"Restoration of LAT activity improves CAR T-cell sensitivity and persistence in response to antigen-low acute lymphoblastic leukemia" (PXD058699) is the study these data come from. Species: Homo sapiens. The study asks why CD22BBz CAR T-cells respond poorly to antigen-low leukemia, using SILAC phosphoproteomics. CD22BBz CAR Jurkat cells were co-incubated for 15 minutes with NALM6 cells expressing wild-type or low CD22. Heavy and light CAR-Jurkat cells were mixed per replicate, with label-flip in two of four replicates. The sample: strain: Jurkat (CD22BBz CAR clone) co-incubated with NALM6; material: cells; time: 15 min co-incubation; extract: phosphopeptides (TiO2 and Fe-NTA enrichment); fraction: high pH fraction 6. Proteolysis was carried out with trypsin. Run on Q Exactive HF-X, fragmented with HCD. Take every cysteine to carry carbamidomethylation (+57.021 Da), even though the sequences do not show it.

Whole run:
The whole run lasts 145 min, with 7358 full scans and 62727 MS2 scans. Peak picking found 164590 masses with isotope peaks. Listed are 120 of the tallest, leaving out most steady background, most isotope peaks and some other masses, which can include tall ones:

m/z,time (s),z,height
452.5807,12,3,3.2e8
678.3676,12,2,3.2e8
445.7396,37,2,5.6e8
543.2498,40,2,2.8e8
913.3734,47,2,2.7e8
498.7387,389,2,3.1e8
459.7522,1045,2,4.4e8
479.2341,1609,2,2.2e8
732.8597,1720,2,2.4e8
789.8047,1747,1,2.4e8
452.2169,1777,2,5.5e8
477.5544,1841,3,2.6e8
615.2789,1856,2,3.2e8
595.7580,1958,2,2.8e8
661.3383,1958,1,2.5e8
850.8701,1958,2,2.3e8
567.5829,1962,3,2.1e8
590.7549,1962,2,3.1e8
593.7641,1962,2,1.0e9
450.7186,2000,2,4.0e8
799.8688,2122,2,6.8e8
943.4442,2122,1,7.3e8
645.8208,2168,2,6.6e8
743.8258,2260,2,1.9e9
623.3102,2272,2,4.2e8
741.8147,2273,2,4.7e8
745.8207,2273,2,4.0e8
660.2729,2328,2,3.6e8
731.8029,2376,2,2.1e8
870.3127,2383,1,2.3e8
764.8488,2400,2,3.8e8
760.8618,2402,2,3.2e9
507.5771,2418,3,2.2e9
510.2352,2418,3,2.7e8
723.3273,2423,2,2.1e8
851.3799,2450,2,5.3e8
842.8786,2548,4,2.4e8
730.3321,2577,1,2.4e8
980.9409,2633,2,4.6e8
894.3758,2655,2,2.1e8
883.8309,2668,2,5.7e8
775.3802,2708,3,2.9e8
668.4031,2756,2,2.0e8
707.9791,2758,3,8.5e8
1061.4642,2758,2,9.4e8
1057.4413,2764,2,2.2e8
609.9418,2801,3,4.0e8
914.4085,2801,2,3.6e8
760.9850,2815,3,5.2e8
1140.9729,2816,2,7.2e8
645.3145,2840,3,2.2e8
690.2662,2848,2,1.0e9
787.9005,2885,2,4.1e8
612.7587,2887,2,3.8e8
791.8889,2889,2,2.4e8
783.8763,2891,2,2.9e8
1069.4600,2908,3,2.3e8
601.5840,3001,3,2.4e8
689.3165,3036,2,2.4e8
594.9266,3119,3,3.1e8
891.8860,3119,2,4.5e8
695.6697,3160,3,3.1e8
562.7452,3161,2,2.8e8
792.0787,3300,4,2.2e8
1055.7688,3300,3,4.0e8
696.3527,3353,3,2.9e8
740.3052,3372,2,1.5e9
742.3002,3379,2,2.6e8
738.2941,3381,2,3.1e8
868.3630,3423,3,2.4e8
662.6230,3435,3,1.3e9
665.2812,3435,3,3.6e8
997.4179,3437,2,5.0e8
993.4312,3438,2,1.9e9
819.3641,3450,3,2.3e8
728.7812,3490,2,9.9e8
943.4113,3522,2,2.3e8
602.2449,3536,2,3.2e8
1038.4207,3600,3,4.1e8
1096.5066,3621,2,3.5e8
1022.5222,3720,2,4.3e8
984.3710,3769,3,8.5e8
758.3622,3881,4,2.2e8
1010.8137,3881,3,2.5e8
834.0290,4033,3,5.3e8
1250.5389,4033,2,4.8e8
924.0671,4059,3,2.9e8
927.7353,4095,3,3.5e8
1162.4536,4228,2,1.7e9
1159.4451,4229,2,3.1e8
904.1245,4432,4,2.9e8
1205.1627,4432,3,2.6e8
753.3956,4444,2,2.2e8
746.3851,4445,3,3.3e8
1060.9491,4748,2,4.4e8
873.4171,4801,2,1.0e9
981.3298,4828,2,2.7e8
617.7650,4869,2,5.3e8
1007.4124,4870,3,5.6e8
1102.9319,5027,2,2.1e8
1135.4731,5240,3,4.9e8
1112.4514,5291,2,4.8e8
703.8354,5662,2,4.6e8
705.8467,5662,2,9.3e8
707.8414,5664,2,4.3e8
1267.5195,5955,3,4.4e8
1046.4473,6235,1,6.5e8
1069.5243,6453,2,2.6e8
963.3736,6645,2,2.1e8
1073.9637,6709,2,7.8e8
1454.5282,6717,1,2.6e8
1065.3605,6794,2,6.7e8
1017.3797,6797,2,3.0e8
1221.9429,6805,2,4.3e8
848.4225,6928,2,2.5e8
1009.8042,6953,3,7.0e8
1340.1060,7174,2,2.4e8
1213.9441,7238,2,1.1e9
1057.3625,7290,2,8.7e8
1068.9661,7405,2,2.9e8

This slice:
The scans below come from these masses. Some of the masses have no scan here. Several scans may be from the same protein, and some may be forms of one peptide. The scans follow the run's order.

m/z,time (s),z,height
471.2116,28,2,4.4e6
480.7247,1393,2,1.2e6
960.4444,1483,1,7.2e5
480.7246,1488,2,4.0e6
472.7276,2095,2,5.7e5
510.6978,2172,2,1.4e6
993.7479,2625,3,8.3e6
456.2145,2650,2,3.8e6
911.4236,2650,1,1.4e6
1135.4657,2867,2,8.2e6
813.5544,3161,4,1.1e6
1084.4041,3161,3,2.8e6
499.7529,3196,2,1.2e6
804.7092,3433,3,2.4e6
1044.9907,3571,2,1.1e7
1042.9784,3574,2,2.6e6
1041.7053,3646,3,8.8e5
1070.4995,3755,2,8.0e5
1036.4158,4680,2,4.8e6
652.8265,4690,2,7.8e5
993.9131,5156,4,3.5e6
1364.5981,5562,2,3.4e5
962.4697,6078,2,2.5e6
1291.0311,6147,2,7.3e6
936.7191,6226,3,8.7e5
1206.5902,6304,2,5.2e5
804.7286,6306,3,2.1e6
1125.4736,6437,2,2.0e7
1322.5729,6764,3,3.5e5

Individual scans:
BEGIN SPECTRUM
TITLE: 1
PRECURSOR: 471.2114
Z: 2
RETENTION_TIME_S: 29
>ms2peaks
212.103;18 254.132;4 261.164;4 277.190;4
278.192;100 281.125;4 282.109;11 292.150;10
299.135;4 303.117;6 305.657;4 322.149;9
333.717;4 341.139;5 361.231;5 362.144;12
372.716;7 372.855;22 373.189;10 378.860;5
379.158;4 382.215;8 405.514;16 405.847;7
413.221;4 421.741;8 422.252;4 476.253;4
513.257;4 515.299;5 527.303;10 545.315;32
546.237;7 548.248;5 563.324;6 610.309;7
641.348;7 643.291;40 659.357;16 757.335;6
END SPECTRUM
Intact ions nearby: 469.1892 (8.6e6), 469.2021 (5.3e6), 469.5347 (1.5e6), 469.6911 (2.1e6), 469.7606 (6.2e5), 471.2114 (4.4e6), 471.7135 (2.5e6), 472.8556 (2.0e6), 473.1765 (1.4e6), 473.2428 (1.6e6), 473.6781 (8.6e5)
Best candidate: SPNPST(+79.97)PR(+6.02)
Conf.: fairly confident
Runners-up: nothing close
Ions assigned: y2 278.19, y5 643.29, y5-H3PO4 545.32, internal PN 212.10, y6-H3PO4 659.36, b3-NH3 282.11, y5++ 322.15, y4 546.24, y6 757.34, y3-H3PO4 361.23, b4-NH3 379.16, b3 299.14, b3-H2O 281.13, y2-NH3 261.16

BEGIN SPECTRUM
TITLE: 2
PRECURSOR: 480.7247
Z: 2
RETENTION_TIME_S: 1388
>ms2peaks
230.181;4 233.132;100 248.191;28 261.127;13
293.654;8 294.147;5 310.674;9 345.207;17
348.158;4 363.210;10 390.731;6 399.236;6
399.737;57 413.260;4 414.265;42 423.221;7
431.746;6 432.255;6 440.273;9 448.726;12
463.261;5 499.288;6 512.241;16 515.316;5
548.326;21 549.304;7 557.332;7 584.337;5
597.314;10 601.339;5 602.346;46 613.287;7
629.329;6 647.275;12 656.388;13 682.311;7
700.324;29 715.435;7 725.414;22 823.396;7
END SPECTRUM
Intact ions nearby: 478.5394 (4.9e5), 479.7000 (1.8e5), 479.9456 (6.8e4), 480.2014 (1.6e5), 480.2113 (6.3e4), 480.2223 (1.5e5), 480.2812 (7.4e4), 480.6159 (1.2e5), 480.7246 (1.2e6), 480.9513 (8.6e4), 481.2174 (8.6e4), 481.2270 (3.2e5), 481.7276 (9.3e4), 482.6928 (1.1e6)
Best candidate: M(+15.99)ISTPS(+79.97)PK(+4.03)
Conf.: confident
Runners-up: nothing close
Ions assigned: a2 233.13, y6-H3PO4 602.35, y4-H3PO4 414.27, y6 700.32, y2 248.19, y4 512.24, b2 261.13, p-CH4SO++ 448.73, y6-H2O 682.31, y5 613.29, y7-H3PO4 715.44, y5-H3PO4 515.32, b3 348.16, y2-H2O 230.18

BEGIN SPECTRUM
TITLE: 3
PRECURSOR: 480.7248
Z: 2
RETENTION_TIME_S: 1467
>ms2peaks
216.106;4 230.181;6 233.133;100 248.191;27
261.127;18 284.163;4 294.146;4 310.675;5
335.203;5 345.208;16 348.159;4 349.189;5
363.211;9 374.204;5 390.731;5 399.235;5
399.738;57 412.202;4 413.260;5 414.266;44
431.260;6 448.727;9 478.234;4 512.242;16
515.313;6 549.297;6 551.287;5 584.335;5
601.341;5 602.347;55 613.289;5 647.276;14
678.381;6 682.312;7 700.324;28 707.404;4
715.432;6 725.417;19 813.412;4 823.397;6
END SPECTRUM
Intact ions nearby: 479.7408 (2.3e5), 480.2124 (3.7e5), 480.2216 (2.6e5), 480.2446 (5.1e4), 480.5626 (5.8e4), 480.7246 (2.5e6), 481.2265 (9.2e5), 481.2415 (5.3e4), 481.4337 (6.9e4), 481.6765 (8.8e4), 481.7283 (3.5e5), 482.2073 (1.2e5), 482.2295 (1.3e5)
Same precursor as scan 2. The peaks in common include that scan's b2, b3, y2, y4, y5 and y6.
Best candidate: M(+15.99)ISTPS(+79.97)PK(+4.03)
Conf.: confident
Runners-up: nothing close
Ions assigned: a2 233.13, y6-H3PO4 602.35, y4-H3PO4 414.27, y6 700.32, y2 248.19, b2 261.13, y4 512.24, p-CH4SO++ 448.73, y6-H2O 682.31, y5-H3PO4 515.31, y7-H3PO4 715.43, y2-H2O 230.18, y5 613.29, y7 813.41, b3 348.16, b3-CH4SO 284.16

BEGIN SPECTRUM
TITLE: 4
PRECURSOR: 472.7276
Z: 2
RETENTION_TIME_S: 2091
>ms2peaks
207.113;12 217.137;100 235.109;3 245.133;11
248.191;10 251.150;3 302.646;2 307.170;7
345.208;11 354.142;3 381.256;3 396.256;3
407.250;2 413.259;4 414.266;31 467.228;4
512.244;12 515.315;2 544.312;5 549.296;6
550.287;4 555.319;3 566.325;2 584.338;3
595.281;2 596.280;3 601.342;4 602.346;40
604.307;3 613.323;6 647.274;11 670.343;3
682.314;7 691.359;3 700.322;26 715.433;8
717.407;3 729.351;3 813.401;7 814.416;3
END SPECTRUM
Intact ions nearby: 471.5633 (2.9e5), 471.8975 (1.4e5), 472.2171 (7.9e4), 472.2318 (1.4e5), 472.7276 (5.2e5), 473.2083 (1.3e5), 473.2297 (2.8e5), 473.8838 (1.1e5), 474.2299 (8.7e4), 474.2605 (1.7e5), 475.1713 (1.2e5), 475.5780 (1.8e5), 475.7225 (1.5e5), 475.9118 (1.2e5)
Relative to scan 2, this peptide measures about 15.99 Da lighter. The peaks in common include scan 2's y2, y4 and y6. Shifted by that mass: scan 2's b2 to 245.13.
Best candidate: MISTPS(+79.97)PK(+4.03)
Conf.: confident
Runners-up: nothing close
Ions assigned: a2 217.14, y6-H3PO4 602.35, y4-H3PO4 414.27, y6 700.32, y4 512.24, b2 245.13, y2 248.19, y7-H3PO4 715.43, y7 813.40, y6-H2O 682.31, y5-H2O 595.28, y5-H3PO4 515.32

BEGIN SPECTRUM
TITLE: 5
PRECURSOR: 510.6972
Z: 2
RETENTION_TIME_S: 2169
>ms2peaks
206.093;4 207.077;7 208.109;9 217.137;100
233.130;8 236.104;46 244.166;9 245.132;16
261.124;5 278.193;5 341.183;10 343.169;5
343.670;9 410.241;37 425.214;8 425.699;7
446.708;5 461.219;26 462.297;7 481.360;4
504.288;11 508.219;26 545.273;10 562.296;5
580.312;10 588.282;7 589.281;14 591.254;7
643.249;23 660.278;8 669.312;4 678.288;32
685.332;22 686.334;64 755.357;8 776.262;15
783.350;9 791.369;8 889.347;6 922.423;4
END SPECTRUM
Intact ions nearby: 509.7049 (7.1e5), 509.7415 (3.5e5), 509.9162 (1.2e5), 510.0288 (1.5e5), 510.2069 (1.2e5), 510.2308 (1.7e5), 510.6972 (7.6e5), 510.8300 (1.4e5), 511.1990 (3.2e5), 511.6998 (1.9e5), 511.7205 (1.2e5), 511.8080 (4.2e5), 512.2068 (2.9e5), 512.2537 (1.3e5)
Relative to scan 4, this peptide measures about 75.94 Da heavier. Shared peaks include scan 4's b2. Shifted by that mass: that scan's y6 to 776.26, y7 to 889.35.
Best candidate: MIST(+79.97)PS(+79.97)PK
Conf.: fairly confident
Runners-up: MIS(+79.97)TPS(+79.97)PK (doubtful)
The site of the modification is ambiguous.
Ions assigned for the first candidate: a2 217.14, y4-H3PO4 410.24, y6-H3PO4 678.29, y4 508.22, b2 245.13, y6 776.26, y2 244.17, y7-H3PO4 791.37, y5-H3PO4 591.25, y7 889.35

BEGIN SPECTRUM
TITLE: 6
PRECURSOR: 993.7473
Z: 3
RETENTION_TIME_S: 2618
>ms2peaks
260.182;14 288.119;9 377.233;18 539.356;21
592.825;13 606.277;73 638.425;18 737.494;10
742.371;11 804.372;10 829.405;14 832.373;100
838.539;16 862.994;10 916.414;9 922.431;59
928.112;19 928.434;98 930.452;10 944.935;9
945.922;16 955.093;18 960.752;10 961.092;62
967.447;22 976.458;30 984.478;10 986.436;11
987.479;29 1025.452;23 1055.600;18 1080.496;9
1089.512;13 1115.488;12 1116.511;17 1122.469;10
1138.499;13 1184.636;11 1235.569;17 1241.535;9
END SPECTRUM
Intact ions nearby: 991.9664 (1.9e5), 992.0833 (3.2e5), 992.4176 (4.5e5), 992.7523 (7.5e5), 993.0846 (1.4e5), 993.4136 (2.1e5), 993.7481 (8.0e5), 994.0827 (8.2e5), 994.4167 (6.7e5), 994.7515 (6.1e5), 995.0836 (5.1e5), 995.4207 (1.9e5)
Best candidate: R(+6.02)PACDPEPGES(+79.97)GSS(+79.97)SDEGCTVVR(+6.02)PEK(+4.03)
Conf.: doubtful
Runners-up: R(+6.02)PACDPEPGES(+79.97)GSSS(+79.97)DEGCTVVR(+6.02)PEK(+4.03) (doubtful); R(+6.02)PACDPEPGES(+79.97)GS(+79.97)SSDEGCTVVR(+6.02)PEK(+4.03) (doubtful); R(+6.02)PACDPEPGESGS(+79.97)S(+79.97)SDEGCTVVR(+6.02)PEK(+4.03) (doubtful)
The site of the modification is ambiguous.
Ions assigned for the first candidate: b7 832.37, b5 606.28, p-H3PO4+++ 961.09, y19-H3PO4++ 1025.45, y4 539.36, y9 1055.60, y3 377.23, y5 638.43, y7 838.54, b2 260.18, y10++ 592.83, y21-H3PO4++ 1138.50, b10 1115.49, y10 1184.64, y6 737.49, b12-H3PO4 1241.54

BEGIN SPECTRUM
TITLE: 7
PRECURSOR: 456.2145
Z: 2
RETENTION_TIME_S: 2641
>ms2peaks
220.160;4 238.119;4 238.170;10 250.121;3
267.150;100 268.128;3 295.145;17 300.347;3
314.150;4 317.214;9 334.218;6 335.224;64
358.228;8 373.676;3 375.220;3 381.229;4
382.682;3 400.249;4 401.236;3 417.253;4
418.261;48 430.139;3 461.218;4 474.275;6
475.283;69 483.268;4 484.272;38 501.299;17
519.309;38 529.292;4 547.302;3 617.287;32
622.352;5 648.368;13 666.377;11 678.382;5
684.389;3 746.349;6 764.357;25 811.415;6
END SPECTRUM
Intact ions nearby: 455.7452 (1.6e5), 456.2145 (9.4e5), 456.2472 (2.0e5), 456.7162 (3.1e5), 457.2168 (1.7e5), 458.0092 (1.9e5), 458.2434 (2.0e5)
Best candidate: FFTT(+79.97)PSK(+4.03)
Conf.: fairly confident
Runners-up: nothing close
Ions assigned: a2 267.15, y3 335.22, y4-H3PO4 418.26, y5-H3PO4 519.31, y5 617.29, y6 764.36, b2 295.15, y6-H3PO4 666.38, y2 238.17, y3-H2O 317.21, y6-H2O 746.35, y2-H2O 220.16, internal FTT(+79.97) 430.14, y6++ 382.68, y6-H2O++ 373.68

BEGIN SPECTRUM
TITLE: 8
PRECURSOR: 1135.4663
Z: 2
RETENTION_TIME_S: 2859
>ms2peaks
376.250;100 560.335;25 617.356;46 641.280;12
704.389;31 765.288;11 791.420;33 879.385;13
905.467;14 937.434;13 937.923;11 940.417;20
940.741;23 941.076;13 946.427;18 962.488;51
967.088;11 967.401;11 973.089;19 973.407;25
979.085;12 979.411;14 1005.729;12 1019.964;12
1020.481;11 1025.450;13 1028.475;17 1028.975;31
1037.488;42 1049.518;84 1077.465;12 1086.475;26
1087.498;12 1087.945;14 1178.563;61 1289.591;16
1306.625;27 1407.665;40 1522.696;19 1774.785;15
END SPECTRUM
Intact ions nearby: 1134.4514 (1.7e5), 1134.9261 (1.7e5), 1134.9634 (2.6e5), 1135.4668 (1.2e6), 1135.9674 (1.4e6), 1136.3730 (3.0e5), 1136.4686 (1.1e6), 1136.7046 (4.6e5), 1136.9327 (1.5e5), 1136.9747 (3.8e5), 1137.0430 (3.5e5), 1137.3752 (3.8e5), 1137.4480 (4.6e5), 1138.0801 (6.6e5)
Best candidate: LS(+79.97)VS(+79.97)SNDTQESGNSSGPSPGAK(+4.03)
Conf.: tentative
Runners-up: LS(+79.97)VSS(+79.97)NDTQESGNSSGPSPGAK(+4.03) (doubtful); LSVS(+79.97)S(+79.97)NDTQESGNSSGPSPGAK(+4.03) (doubtful)
The site of the modification is ambiguous.
Ions assigned for the first candidate: y4 376.25, y12 1049.52, y13 1178.56, y11 962.49, y7 617.36, y15 1407.67, y9 791.42, y8 704.39, y14 1306.63, p-H3PO4++ 1086.48, y6 560.34, y16 1522.70, y20-H3PO4++ 946.43, y14-NH3 1289.59, y10 905.47, b7-H3PO4 765.29

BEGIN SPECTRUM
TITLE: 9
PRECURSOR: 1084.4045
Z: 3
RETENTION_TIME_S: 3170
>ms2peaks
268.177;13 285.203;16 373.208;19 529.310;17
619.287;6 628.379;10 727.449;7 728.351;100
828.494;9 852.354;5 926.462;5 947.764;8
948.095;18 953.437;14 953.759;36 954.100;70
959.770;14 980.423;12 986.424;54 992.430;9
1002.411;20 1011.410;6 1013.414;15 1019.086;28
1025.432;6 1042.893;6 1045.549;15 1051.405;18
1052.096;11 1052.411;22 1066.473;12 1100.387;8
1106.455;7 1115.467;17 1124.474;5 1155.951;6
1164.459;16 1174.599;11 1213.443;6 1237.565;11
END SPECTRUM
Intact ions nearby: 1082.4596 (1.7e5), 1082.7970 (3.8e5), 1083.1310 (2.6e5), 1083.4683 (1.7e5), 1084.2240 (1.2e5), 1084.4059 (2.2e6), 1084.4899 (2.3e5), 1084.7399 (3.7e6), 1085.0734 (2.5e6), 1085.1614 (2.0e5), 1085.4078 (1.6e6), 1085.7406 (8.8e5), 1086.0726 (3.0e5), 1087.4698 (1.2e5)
Best candidate: KRPACDPEPGES(+79.97)GS(+79.97)S(+79.97)S(+79.97)DEGCTVVRPEK
Conf.: fairly confident
Runners-up: nothing close
Ions assigned: b6 728.35, y3 373.21, y4 529.31, b2 285.20, y9 1045.55, b2-NH3 268.18, y10 1174.60, b11 1237.57, y5 628.38, y7 828.49, y19-H3PO4++ 1100.39, y6 727.45, y21-H3PO4++ 1213.44, b11++ 619.29

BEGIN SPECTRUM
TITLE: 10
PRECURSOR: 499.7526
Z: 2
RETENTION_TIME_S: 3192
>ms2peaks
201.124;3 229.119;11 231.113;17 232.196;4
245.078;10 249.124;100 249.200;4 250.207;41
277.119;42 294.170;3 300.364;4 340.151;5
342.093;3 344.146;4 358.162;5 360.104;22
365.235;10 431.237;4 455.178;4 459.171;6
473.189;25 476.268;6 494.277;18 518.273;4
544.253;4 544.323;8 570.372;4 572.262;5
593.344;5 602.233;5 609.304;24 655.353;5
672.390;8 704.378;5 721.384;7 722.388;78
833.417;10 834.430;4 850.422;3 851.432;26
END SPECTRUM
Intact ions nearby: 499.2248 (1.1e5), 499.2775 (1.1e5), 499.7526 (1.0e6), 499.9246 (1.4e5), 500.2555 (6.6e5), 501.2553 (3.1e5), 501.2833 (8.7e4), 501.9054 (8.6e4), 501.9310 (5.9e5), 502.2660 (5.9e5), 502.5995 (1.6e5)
Best candidate: FELDEDVK(+4.03)
Conf.: confident
Runners-up: nothing close
Ions assigned: a2 249.12, y6 722.39, b2 277.12, y2 250.21, y7 851.43, internal LDED 473.19, y5 609.30, internal DED 360.10, y4 494.28, internal LD 229.12, y3 365.24, internal DE 245.08, y7-H2O 833.42, internal DEDV 459.17, y4-H2O 476.27, internal ELD-H2O 340.15, internal ELD 358.16, y6-H2O 704.38, internal EDV 344.15, y2-H2O 232.20, internal DED-H2O 342.09, internal LD-CO 201.12

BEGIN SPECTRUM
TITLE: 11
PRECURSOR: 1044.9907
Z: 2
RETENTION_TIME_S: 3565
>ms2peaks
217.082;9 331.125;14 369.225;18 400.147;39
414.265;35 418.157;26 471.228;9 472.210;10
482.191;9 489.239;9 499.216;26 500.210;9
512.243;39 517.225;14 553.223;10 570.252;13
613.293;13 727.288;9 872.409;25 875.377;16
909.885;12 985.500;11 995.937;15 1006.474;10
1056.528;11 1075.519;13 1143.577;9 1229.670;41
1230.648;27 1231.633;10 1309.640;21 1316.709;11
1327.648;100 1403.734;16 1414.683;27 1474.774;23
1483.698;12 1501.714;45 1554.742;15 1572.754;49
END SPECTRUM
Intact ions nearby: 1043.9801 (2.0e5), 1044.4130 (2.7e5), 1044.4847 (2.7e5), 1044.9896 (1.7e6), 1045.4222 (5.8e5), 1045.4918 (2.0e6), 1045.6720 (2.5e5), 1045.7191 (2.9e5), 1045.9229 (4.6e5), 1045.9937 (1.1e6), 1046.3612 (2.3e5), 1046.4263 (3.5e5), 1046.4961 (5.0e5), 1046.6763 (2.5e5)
Best candidate: TDNSVASSPSSAISTATPS(+79.97)PK(+4.03)
Conf.: confident
Runners-up: nothing close
Ions assigned: y13 1327.65, y16 1572.75, y15 1501.71, y13-H3PO4 1229.67, y4 512.24, b4-H2O 400.15, y4-H3PO4 414.27, y14 1414.68, b5-H2O 499.22, b4 418.16, y8 872.41, y16-H3PO4 1474.77, y13-H2O 1309.64, y15-H3PO4 1403.73, y16-H2O 1554.74, b5 517.23, b3 331.13, y5 613.29, b6-H2O 570.25, y15-H2O 1483.70, y14-H3PO4 1316.71, y10 1056.53, y9 985.50, b2 217.08

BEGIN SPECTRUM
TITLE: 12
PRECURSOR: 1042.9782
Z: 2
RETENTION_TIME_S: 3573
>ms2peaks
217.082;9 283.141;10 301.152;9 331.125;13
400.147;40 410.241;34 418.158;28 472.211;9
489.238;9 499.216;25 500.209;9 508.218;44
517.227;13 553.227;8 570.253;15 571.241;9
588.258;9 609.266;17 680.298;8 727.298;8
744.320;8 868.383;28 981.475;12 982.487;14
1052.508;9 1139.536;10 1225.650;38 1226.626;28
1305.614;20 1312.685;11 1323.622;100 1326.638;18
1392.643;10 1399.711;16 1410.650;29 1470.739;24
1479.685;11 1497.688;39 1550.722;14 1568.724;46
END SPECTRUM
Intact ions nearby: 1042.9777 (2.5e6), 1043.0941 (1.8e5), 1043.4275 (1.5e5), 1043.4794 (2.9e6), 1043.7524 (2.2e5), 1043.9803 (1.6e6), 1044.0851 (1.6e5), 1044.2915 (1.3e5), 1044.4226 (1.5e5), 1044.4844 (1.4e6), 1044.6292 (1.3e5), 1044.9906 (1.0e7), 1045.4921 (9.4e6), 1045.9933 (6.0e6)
Compared with scan 11, this peptide measures about 4.03 Da lighter. Shared peaks include scan 11's b2, b3, b4 and b5. Shifted by that mass: that scan's y4 to 508.22, y5 to 609.27, y8 to 868.38, y9 to 981.48, y10 to 1052.51.
Best candidate: TDNSVASSPSSAISTATPS(+79.97)PK
Conf.: confident
Runners-up: nothing close
Ions assigned: y13 1323.62, y16 1568.72, y4 508.22, b4-H2O 400.15, y15 1497.69, y13-H3PO4 1225.65, y4-H3PO4 410.24, y14 1410.65, y8 868.38, b4 418.16, b5-H2O 499.22, y16-H3PO4 1470.74, y13-H2O 1305.61, y5 609.27, y15-H3PO4 1399.71, b6-H2O 570.25, y16-H2O 1550.72, y9 isotope 982.49, b5 517.23, b3 331.13, y9 981.48, y15-H2O 1479.69, y14-H3PO4 1312.69, y11 1139.54, internal NSV-H2O 283.14, y14-H2O 1392.64, b2 217.08, y10 1052.51, internal NSV 301.15, b6 588.26, b6-NH3 571.24, b8-H2O 744.32, y6 680.30

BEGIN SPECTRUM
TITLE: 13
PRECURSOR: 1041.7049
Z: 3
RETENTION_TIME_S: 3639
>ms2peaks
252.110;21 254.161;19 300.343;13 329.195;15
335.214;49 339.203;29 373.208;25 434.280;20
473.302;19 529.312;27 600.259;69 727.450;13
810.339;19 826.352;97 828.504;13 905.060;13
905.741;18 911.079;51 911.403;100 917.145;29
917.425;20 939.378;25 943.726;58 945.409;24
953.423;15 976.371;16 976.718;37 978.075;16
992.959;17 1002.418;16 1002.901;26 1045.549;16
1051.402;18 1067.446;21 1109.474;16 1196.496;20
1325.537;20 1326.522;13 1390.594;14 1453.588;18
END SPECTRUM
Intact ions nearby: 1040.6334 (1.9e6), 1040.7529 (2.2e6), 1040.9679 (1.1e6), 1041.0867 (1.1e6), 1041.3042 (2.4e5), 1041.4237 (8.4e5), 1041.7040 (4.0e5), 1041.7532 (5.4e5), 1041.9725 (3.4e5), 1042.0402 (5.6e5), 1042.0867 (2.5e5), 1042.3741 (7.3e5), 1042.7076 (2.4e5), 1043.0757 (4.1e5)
Against scan 9, this peptide measures about 128.10 Da lighter. Recurring here: scan 9's y3, y4, y6, y7 and y9. Shifted by that mass: scan 9's b6 to 600.26 (b5 here), b11 to 1109.47 (b10 here).
Best candidate: RPACDPEPGES(+79.97)GS(+79.97)S(+79.97)S(+79.97)DEGCTVVRPEK
Conf.: leaning
Runners-up: nothing close
Ions assigned: b7 826.35, b5 600.26, y4 529.31, y3 373.21, b2 254.16, b10 1109.47, y9 1045.55, y6 727.45, y7 828.50

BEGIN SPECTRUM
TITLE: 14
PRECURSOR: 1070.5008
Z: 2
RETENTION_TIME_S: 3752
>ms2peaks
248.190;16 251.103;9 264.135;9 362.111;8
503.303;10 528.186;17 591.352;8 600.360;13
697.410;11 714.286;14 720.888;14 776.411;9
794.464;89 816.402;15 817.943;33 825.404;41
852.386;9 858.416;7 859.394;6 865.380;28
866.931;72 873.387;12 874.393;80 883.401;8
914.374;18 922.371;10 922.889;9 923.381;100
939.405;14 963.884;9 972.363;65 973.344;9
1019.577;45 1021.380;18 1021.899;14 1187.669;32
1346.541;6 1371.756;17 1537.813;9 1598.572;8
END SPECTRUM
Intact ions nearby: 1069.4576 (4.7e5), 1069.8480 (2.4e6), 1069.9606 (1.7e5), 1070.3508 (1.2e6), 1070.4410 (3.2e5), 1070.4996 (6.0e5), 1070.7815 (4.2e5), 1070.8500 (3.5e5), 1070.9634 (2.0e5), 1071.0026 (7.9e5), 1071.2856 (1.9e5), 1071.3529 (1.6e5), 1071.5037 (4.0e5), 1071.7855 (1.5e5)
Best candidate: DYEPPS(+79.97)PSPAPGAPPPPPQR(+6.02)
Conf.: fairly confident
Runners-up: nothing close
Ions assigned: y7 794.46, y17++ 866.93, y10 1019.58, y17-H3PO4++ 817.94, y12 1187.67, y14 1371.76, y15-H3PO4++ 720.89, y5 600.36, y6 697.41, y4 503.30, y16-H3PO4 1537.81, a2 251.10, internal PPS(+79.97) 362.11, y17-NH3++ 858.42, b13 1346.54

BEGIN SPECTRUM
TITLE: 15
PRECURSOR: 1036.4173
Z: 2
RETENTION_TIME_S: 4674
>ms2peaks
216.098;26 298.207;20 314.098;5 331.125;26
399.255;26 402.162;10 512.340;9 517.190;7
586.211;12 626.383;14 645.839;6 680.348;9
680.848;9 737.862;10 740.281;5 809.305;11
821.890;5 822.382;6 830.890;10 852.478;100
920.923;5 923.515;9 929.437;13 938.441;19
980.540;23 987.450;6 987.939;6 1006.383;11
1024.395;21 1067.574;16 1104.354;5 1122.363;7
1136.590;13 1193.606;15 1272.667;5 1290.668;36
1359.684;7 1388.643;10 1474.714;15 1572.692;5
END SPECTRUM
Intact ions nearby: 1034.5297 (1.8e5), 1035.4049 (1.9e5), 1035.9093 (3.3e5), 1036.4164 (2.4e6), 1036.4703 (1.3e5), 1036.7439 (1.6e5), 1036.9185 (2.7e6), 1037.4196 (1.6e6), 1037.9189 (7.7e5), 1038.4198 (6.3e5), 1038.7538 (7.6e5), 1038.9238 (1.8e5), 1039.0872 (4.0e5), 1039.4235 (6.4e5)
Best candidate: SQDADS(+79.97)PGS(+79.97)SGAPENLTFK(+4.03)
Conf.: fairly confident
Runners-up: SQDADS(+79.97)PGSS(+79.97)GAPENLTFK(+4.03) (doubtful)
The site of the modification is ambiguous.
Ions assigned for the first candidate: y7 852.48, y13-H3PO4 1290.67, b3 331.13, y3 399.26, b2 216.10, y9 980.54, y2 298.21, y10 1067.57, y12-H3PO4 1193.61, y5 626.38, y11-H3PO4 1136.59, b6-H3PO4 586.21, y13 1388.64, b4 402.16, y8 923.52, y4 512.34, b5 517.19, y13-H3PO4++ 645.84, b8-H3PO4 740.28, y15-H3PO4 1572.69, b3-NH3 314.10

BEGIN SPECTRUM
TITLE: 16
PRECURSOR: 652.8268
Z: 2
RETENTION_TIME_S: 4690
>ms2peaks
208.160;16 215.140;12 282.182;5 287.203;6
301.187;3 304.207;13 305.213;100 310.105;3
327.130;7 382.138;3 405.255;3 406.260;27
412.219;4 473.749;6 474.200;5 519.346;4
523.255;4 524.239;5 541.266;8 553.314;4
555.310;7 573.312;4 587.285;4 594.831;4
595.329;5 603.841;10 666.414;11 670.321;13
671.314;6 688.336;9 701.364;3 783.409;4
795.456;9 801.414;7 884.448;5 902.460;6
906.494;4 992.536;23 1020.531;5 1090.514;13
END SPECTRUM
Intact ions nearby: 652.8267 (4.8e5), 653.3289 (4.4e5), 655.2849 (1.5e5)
Best candidate: TIS(+79.97)QEFLTPGK(+4.03)
Conf.: confident
Runners-up: nothing close
Ions assigned: y3 305.21, y4 406.26, y9-H3PO4 992.54, y2 208.16, y9 1090.51, b2 215.14, y6 666.41, p-H3PO4++ 603.84, y7 795.46, b6-H3PO4 688.34, b5-H3PO4 541.27, b7-H3PO4 801.41, y3-H2O 287.20, b8-H3PO4 902.46, y10-H3PO4++ 553.31, y5 519.35, b4-H3PO4 412.22, y8-NH3 906.49, b3 382.14

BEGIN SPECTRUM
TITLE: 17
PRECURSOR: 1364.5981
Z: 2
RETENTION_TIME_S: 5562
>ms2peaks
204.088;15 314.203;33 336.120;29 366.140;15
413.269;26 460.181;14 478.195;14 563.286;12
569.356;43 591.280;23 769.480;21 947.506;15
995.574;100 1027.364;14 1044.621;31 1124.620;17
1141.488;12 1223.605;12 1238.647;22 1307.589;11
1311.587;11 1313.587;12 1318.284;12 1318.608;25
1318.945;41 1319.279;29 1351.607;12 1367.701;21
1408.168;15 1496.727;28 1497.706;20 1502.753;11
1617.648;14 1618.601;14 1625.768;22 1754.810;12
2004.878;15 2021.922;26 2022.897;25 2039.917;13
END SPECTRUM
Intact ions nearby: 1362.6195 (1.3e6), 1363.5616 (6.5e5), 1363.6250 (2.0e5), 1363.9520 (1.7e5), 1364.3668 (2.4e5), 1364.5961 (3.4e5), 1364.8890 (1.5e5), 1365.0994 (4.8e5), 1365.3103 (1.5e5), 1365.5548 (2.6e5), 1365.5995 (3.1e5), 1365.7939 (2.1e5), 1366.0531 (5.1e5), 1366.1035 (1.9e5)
Best candidate: AAYGDLS(+79.97)SEEEEENEPESLGVVYK(+4.03)
Conf.: tentative
Runners-up: AAYGDLSS(+79.97)EEEEENEPESLGVVYK(+4.03) (tentative)
The site of the modification is ambiguous.
Ions assigned for the first candidate: y9 995.57, y5 569.36, y2 314.20, internal YGD 336.12, y13 1496.73, y3 413.27, b6 591.28, y14 1625.77, y11 1238.65, y12 1367.70, y7 769.48, y10 1124.62, b5 478.20, b5-H2O 460.18, y18-H3PO4 2039.92, a6 563.29, y15 1754.81

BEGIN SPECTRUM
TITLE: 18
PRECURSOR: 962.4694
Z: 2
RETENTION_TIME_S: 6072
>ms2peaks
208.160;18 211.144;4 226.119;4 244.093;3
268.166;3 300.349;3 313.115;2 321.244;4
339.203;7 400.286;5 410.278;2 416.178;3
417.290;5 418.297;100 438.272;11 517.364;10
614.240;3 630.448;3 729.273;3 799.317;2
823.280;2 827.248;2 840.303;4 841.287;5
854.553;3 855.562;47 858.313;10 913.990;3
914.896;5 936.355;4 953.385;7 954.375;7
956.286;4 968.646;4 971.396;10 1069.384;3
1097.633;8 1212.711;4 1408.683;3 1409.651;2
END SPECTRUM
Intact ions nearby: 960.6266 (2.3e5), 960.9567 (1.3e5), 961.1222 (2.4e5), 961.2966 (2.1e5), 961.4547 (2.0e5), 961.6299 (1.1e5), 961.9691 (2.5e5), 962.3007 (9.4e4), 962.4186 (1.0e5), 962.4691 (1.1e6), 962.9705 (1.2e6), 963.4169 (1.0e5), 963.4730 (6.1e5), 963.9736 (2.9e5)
Best candidate: ATNES(+79.97)EDEIPQLVPIGK(+4.03)
Conf.: confident
Runners-up: nothing close
Ions assigned: y4 418.30, y8 855.56, y2 208.16, internal PQLV 438.27, b8-H3PO4 858.31, b9-H3PO4 971.40, y5 517.36, internal IPQ 339.20, y4-H2O 400.29, internal IP 211.14, y9 968.65, y11 1212.71, b8 956.29, internal PQ 226.12, y3 321.24, b6-H3PO4 614.24, y6 630.45, b9 1069.38, internal PIG 268.17, internal NE 244.09, b7-H3PO4 729.27, b4 416.18, b7 827.25

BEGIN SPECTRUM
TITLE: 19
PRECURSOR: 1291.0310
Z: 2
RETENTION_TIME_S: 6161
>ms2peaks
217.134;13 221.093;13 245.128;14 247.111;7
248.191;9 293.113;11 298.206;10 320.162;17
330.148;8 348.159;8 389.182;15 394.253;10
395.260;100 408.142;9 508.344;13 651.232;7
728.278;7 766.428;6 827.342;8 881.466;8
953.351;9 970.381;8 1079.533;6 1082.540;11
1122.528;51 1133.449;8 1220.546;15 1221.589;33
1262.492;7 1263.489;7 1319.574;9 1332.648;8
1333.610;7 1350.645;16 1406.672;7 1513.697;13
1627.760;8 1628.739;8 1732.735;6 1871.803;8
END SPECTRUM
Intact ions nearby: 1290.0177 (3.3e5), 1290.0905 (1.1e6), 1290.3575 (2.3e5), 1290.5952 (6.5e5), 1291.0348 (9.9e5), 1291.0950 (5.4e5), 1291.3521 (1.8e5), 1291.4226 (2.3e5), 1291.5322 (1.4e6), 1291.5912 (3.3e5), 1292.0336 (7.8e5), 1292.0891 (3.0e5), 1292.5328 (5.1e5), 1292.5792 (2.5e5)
Best candidate: YGVYEDENYEVGS(+79.97)DDEEIPFK(+4.03)
Conf.: confident
Runners-up: nothing close
Ions assigned: y3 395.26, y10-H3PO4 1122.53, y11-H3PO4 1221.59, b3 320.16, y12-H3PO4 1350.65, internal PF 245.13, y13-H3PO4 1513.70, y4 508.34, b2 221.09, internal PF-CO 217.13, internal YE 293.11, y2 298.21, b8-NH3 953.35, internal YED 408.14, y11 1319.57, y7 881.47, y14-H3PO4 1627.76, b9 1133.45, y16-H3PO4 1871.80, b8 970.38, b10 isotope 1263.49, b10 1262.49, y6 766.43

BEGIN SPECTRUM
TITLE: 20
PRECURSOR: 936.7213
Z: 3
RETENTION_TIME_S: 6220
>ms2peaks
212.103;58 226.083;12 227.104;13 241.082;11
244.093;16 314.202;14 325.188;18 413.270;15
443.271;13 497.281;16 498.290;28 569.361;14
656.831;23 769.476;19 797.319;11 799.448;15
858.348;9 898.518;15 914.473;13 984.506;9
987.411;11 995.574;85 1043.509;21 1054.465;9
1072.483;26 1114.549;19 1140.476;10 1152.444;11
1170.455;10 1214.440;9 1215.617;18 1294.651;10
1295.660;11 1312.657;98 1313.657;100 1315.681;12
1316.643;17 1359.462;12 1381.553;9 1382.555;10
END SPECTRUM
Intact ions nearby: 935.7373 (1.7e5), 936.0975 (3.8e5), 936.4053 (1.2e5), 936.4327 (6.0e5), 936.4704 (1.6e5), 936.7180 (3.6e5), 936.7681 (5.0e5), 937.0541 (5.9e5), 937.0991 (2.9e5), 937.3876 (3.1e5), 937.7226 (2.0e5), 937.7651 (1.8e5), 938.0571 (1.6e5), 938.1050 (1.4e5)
Best candidate: AAYGDLS(+79.97)S(+79.97)EEEEENEPESLGVVYK(+4.03)
Conf.: leaning
Runners-up: AAY(+79.97)GDLS(+79.97)SEEEEENEPESLGVVYK(+4.03) (doubtful); AAY(+79.97)GDLSS(+79.97)EEEEENEPESLGVVYK(+4.03) (doubtful)
The site of the modification is ambiguous.
Ions assigned for the first candidate: y9 995.57, y9++ 498.29, y7 769.48, y8 898.52, y3 413.27, y5 569.36, y2 314.20

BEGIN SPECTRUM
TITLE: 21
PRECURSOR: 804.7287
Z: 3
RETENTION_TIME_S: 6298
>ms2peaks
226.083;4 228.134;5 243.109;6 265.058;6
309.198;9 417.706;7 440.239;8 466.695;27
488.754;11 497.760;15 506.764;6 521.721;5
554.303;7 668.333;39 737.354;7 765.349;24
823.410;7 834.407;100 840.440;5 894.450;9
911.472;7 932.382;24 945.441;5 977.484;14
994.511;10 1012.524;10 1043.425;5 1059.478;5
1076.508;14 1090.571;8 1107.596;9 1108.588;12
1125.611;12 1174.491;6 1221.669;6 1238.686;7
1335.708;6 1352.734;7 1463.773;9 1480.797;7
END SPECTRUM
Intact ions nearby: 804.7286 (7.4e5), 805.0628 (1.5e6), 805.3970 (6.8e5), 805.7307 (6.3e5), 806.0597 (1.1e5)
Best candidate: QGAIYHGLATLLNQPS(+79.97)PMMQR(+6.02)
Conf.: confident
Runners-up: nothing close
Ions assigned: y7-H3PO4 834.41, y5 668.33, y7++ 466.70, y7 932.38, b10-H2O++ 497.76, y9-H3PO4 1076.51, b11-NH3 1108.59, b11 1125.61, b10-H2O 994.51, b10 1012.52, b11-H2O 1107.60, b14-NH3 1463.77, y2 309.20, b9-NH3 894.45, y3 440.24, b12 1238.69, b14 1480.80, b9 911.47, b8-NH3 823.41, y6-H3PO4 737.35, y7-H3PO4++ 417.71, b13 1352.73, b11-H2O++ 554.30, b13-NH3 1335.71, b12-NH3 1221.67, y9 1174.49, internal PS(+79.97) 265.06, internal NQ 243.11, b10++ 506.76, y8-NH3 1043.43, y8-H2O++ 521.72, b8 840.44, internal LN 228.13

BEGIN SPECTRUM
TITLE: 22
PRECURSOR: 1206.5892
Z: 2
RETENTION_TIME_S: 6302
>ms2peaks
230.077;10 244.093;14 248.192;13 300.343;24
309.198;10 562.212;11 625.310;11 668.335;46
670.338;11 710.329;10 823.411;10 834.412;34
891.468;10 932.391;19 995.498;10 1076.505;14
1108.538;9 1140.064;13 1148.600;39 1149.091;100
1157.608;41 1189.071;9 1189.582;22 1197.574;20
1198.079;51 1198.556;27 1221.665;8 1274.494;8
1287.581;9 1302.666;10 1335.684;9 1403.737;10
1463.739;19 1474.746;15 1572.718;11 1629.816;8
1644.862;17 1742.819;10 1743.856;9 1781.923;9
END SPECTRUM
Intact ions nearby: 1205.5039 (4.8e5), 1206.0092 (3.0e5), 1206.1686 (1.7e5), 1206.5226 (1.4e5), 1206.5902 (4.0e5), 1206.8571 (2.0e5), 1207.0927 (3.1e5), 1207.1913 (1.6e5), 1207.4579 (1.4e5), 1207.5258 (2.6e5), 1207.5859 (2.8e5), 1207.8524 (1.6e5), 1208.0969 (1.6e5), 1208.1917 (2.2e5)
The same neutral mass as scan 21, in a different charge state and at about the same time. The peaks in common include that scan's y2, y5 and y7.
Best candidate: QGAIYHGLATLLNQPS(+79.97)PMMQR(+6.02)
Conf.: confident
Runners-up: nothing close
Ions assigned: p-NH3++ 1198.08, y5 668.34, p-H3PO4++ 1157.61, y7-H3PO4 834.41, y10-H3PO4 1189.58, p-H2O++ 1197.57, b14-NH3 1463.74, y7 932.39, y15-H3PO4 1644.86, y13-H3PO4 1474.75, y9-H3PO4 1076.51, y13 1572.72, b6 670.34, y11-H3PO4 1302.67, b8-NH3 823.41, y12-H3PO4 1403.74, y2 309.20, b10-NH3 995.50, b7-NH3 710.33, y16-H3PO4++ 891.47, y15 1742.82, y10 1287.58, b13-NH3 1335.68, y16-H3PO4 1781.92, b12-NH3 1221.67

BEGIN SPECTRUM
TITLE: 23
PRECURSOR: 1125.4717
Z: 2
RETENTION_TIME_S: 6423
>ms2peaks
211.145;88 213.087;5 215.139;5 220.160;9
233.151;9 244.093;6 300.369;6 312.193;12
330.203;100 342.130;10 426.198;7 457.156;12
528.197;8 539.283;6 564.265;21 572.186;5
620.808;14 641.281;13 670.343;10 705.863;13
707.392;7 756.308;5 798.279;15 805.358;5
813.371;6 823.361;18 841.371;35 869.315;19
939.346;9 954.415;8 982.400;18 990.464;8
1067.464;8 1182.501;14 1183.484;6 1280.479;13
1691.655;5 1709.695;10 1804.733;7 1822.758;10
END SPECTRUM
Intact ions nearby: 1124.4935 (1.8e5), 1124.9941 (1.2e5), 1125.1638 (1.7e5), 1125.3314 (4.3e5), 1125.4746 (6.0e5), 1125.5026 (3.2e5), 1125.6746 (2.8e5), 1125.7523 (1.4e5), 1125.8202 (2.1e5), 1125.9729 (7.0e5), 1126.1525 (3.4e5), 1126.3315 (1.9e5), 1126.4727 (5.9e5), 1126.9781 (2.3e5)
Best candidate: ATGEGGAS(+79.97)DLPEDPDEDAIPIT
Conf.: fairly confident
Runners-up: nothing close
Ions assigned: y3 330.20, b10-H3PO4 841.37, b13-H3PO4 1182.50, b13 1280.48, internal PDEDAI 641.28, y3-H2O 312.19, internal EDPD 457.16, b19-H3PO4 1822.76, internal PED 342.13, b18-H3PO4 1709.70, y2 233.15, b10 939.35, b12-H3PO4 1067.46, internal PDEDA 528.20, internal GEG 244.09, y2-H2O 215.14

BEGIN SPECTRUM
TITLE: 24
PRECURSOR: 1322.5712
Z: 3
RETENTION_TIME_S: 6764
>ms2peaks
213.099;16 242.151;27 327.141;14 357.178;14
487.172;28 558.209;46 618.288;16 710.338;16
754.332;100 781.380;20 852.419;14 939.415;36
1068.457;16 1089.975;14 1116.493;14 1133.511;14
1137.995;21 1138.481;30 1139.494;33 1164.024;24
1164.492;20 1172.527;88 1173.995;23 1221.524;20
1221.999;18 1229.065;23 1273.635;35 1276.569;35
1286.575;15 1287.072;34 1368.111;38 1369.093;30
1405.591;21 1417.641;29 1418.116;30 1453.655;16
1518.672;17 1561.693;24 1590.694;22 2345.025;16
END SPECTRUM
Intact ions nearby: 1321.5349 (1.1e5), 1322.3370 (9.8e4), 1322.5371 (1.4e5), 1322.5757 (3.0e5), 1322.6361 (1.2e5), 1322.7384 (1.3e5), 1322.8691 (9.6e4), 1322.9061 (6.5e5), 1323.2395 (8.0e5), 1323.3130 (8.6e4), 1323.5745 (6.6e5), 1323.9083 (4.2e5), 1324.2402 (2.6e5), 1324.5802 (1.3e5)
Best candidate: LQDNFETDAVYDLPSSS(+79.97)EDQLLEHAEGQPVACNGH
Conf.: doubtful
Runners-up: LQDNFETDAVYDLPSS(+79.97)SEDQLLEHAEGQPVACNGH (doubtful); LQDNFETDAVYDLPS(+79.97)SSEDQLLEHAEGQPVACNGH (doubtful)
The site of the modification is ambiguous.
Ions assigned for the first candidate: y7 754.33, y22-H3PO4++ 1172.53, y5 558.21, y25-H3PO4++ 1368.11, y9 939.42, y24-H3PO4++ isotope 1287.07, y11 1139.49, y26-H3PO4++ 1417.64, y4 487.17, b2 242.15, y23-H3PO4++ 1229.07, y13 1405.59, y22++ 1221.52, y14 1518.67, y10 1068.46, b5 618.29, y2 213.10, y24-H3PO4++ 1286.58, b10-NH3 1116.49, b10 1133.51, y3 327.14, b3 357.18

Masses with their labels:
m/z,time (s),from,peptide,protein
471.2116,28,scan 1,SPNPST(+79.97)PR(+6.02),RSL1D1
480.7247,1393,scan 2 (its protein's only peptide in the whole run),M(+15.99)ISTPS(+79.97)PK(+4.03),NCBP3 (rests on one peptide)
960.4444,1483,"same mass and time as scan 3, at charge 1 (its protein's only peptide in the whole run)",M(+15.99)ISTPS(+79.97)PK(+4.03),NCBP3 (rests on one peptide)
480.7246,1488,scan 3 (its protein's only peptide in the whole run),M(+15.99)ISTPS(+79.97)PK(+4.03),NCBP3 (rests on one peptide)
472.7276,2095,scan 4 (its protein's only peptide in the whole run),MISTPS(+79.97)PK(+4.03),NCBP3 (rests on one peptide)
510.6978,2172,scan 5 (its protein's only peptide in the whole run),MIST(+79.97)PS(+79.97)PK (site uncertain),NCBP3 (rests on one peptide)
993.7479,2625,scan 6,R(+6.02)PACDPEPGES(+79.97)GSS(+79.97)SDEGCTVVR(+6.02)PEK(+4.03) (site uncertain),RNF113A
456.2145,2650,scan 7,FFTT(+79.97)PSK(+4.03),RSL1D1
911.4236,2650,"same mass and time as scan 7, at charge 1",FFTT(+79.97)PSK(+4.03),RSL1D1
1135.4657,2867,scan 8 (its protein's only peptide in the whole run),LS(+79.97)VS(+79.97)SNDTQESGNSSGPSPGAK(+4.03) (site uncertain),ARFGEF1 (rests on one peptide)
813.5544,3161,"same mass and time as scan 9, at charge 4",KRPACDPEPGES(+79.97)GS(+79.97)S(+79.97)S(+79.97)DEGCTVVRPEK,RNF113A
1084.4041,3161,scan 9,KRPACDPEPGES(+79.97)GS(+79.97)S(+79.97)S(+79.97)DEGCTVVRPEK,RNF113A
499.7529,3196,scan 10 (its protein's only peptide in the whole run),FELDEDVK(+4.03),USP5 (rests on one peptide)
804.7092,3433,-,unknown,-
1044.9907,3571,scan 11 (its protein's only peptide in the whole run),TDNSVASSPSSAISTATPS(+79.97)PK(+4.03),KDM6A (rests on one peptide)
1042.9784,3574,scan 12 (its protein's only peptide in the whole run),TDNSVASSPSSAISTATPS(+79.97)PK,KDM6A (rests on one peptide)
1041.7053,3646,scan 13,RPACDPEPGES(+79.97)GS(+79.97)S(+79.97)S(+79.97)DEGCTVVRPEK (uncertain),"RNF113A, if the peptide is right"
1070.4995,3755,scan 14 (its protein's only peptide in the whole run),DYEPPS(+79.97)PSPAPGAPPPPPQR(+6.02),AFDN (rests on one peptide)
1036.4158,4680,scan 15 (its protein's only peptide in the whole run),SQDADS(+79.97)PGS(+79.97)SGAPENLTFK(+4.03) (site uncertain),AFDN (rests on one peptide)
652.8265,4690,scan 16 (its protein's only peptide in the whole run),TIS(+79.97)QEFLTPGK(+4.03),NEXN (rests on one peptide)
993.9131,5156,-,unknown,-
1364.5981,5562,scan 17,AAYGDLS(+79.97)SEEEEENEPESLGVVYK(+4.03) (site uncertain),RNF113A
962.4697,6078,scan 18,ATNES(+79.97)EDEIPQLVPIGK(+4.03),RSL1D1
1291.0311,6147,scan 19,YGVYEDENYEVGS(+79.97)DDEEIPFK(+4.03),RNF113A
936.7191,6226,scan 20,AAYGDLS(+79.97)S(+79.97)EEEEENEPESLGVVYK(+4.03) (site uncertain),RNF113A
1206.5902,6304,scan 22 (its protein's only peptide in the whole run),QGAIYHGLATLLNQPS(+79.97)PMMQR(+6.02),AFDN (rests on one peptide)
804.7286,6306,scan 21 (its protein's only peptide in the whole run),QGAIYHGLATLLNQPS(+79.97)PMMQR(+6.02),AFDN (rests on one peptide)
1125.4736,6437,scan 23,ATGEGGAS(+79.97)DLPEDPDEDAIPIT,RNF113A
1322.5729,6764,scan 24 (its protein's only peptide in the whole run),LQDNFETDAVYDLPSSS(+79.97)EDQLLEHAEGQPVACNGH (site uncertain),DCP2 (rests on one peptide)

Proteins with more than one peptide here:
- Scans 1, 7 and 18: 3 peptides of Ribosomal L1 domain-containing protein 1 (RSL1D1, O76021). These scans cover residues 357-373, 396-403 and 462-468 of its 490 residues.
- Scans 6, 9, 17, 19, 20 and 23: 5 peptides of E3 ubiquitin-protein ligase RNF113A (RNF113A, O15541). These scans cover residues 32-58, 78-101, 241-261 and 322-343 of its 343 residues. Scan 13 may belong here too.
- Scans 14, 15, 21 and 22: 3 peptides of Afadin (AFDN, P55196). These scans cover residues 1092-1112, 1691-1710 and 1774-1792 of its 1824 residues.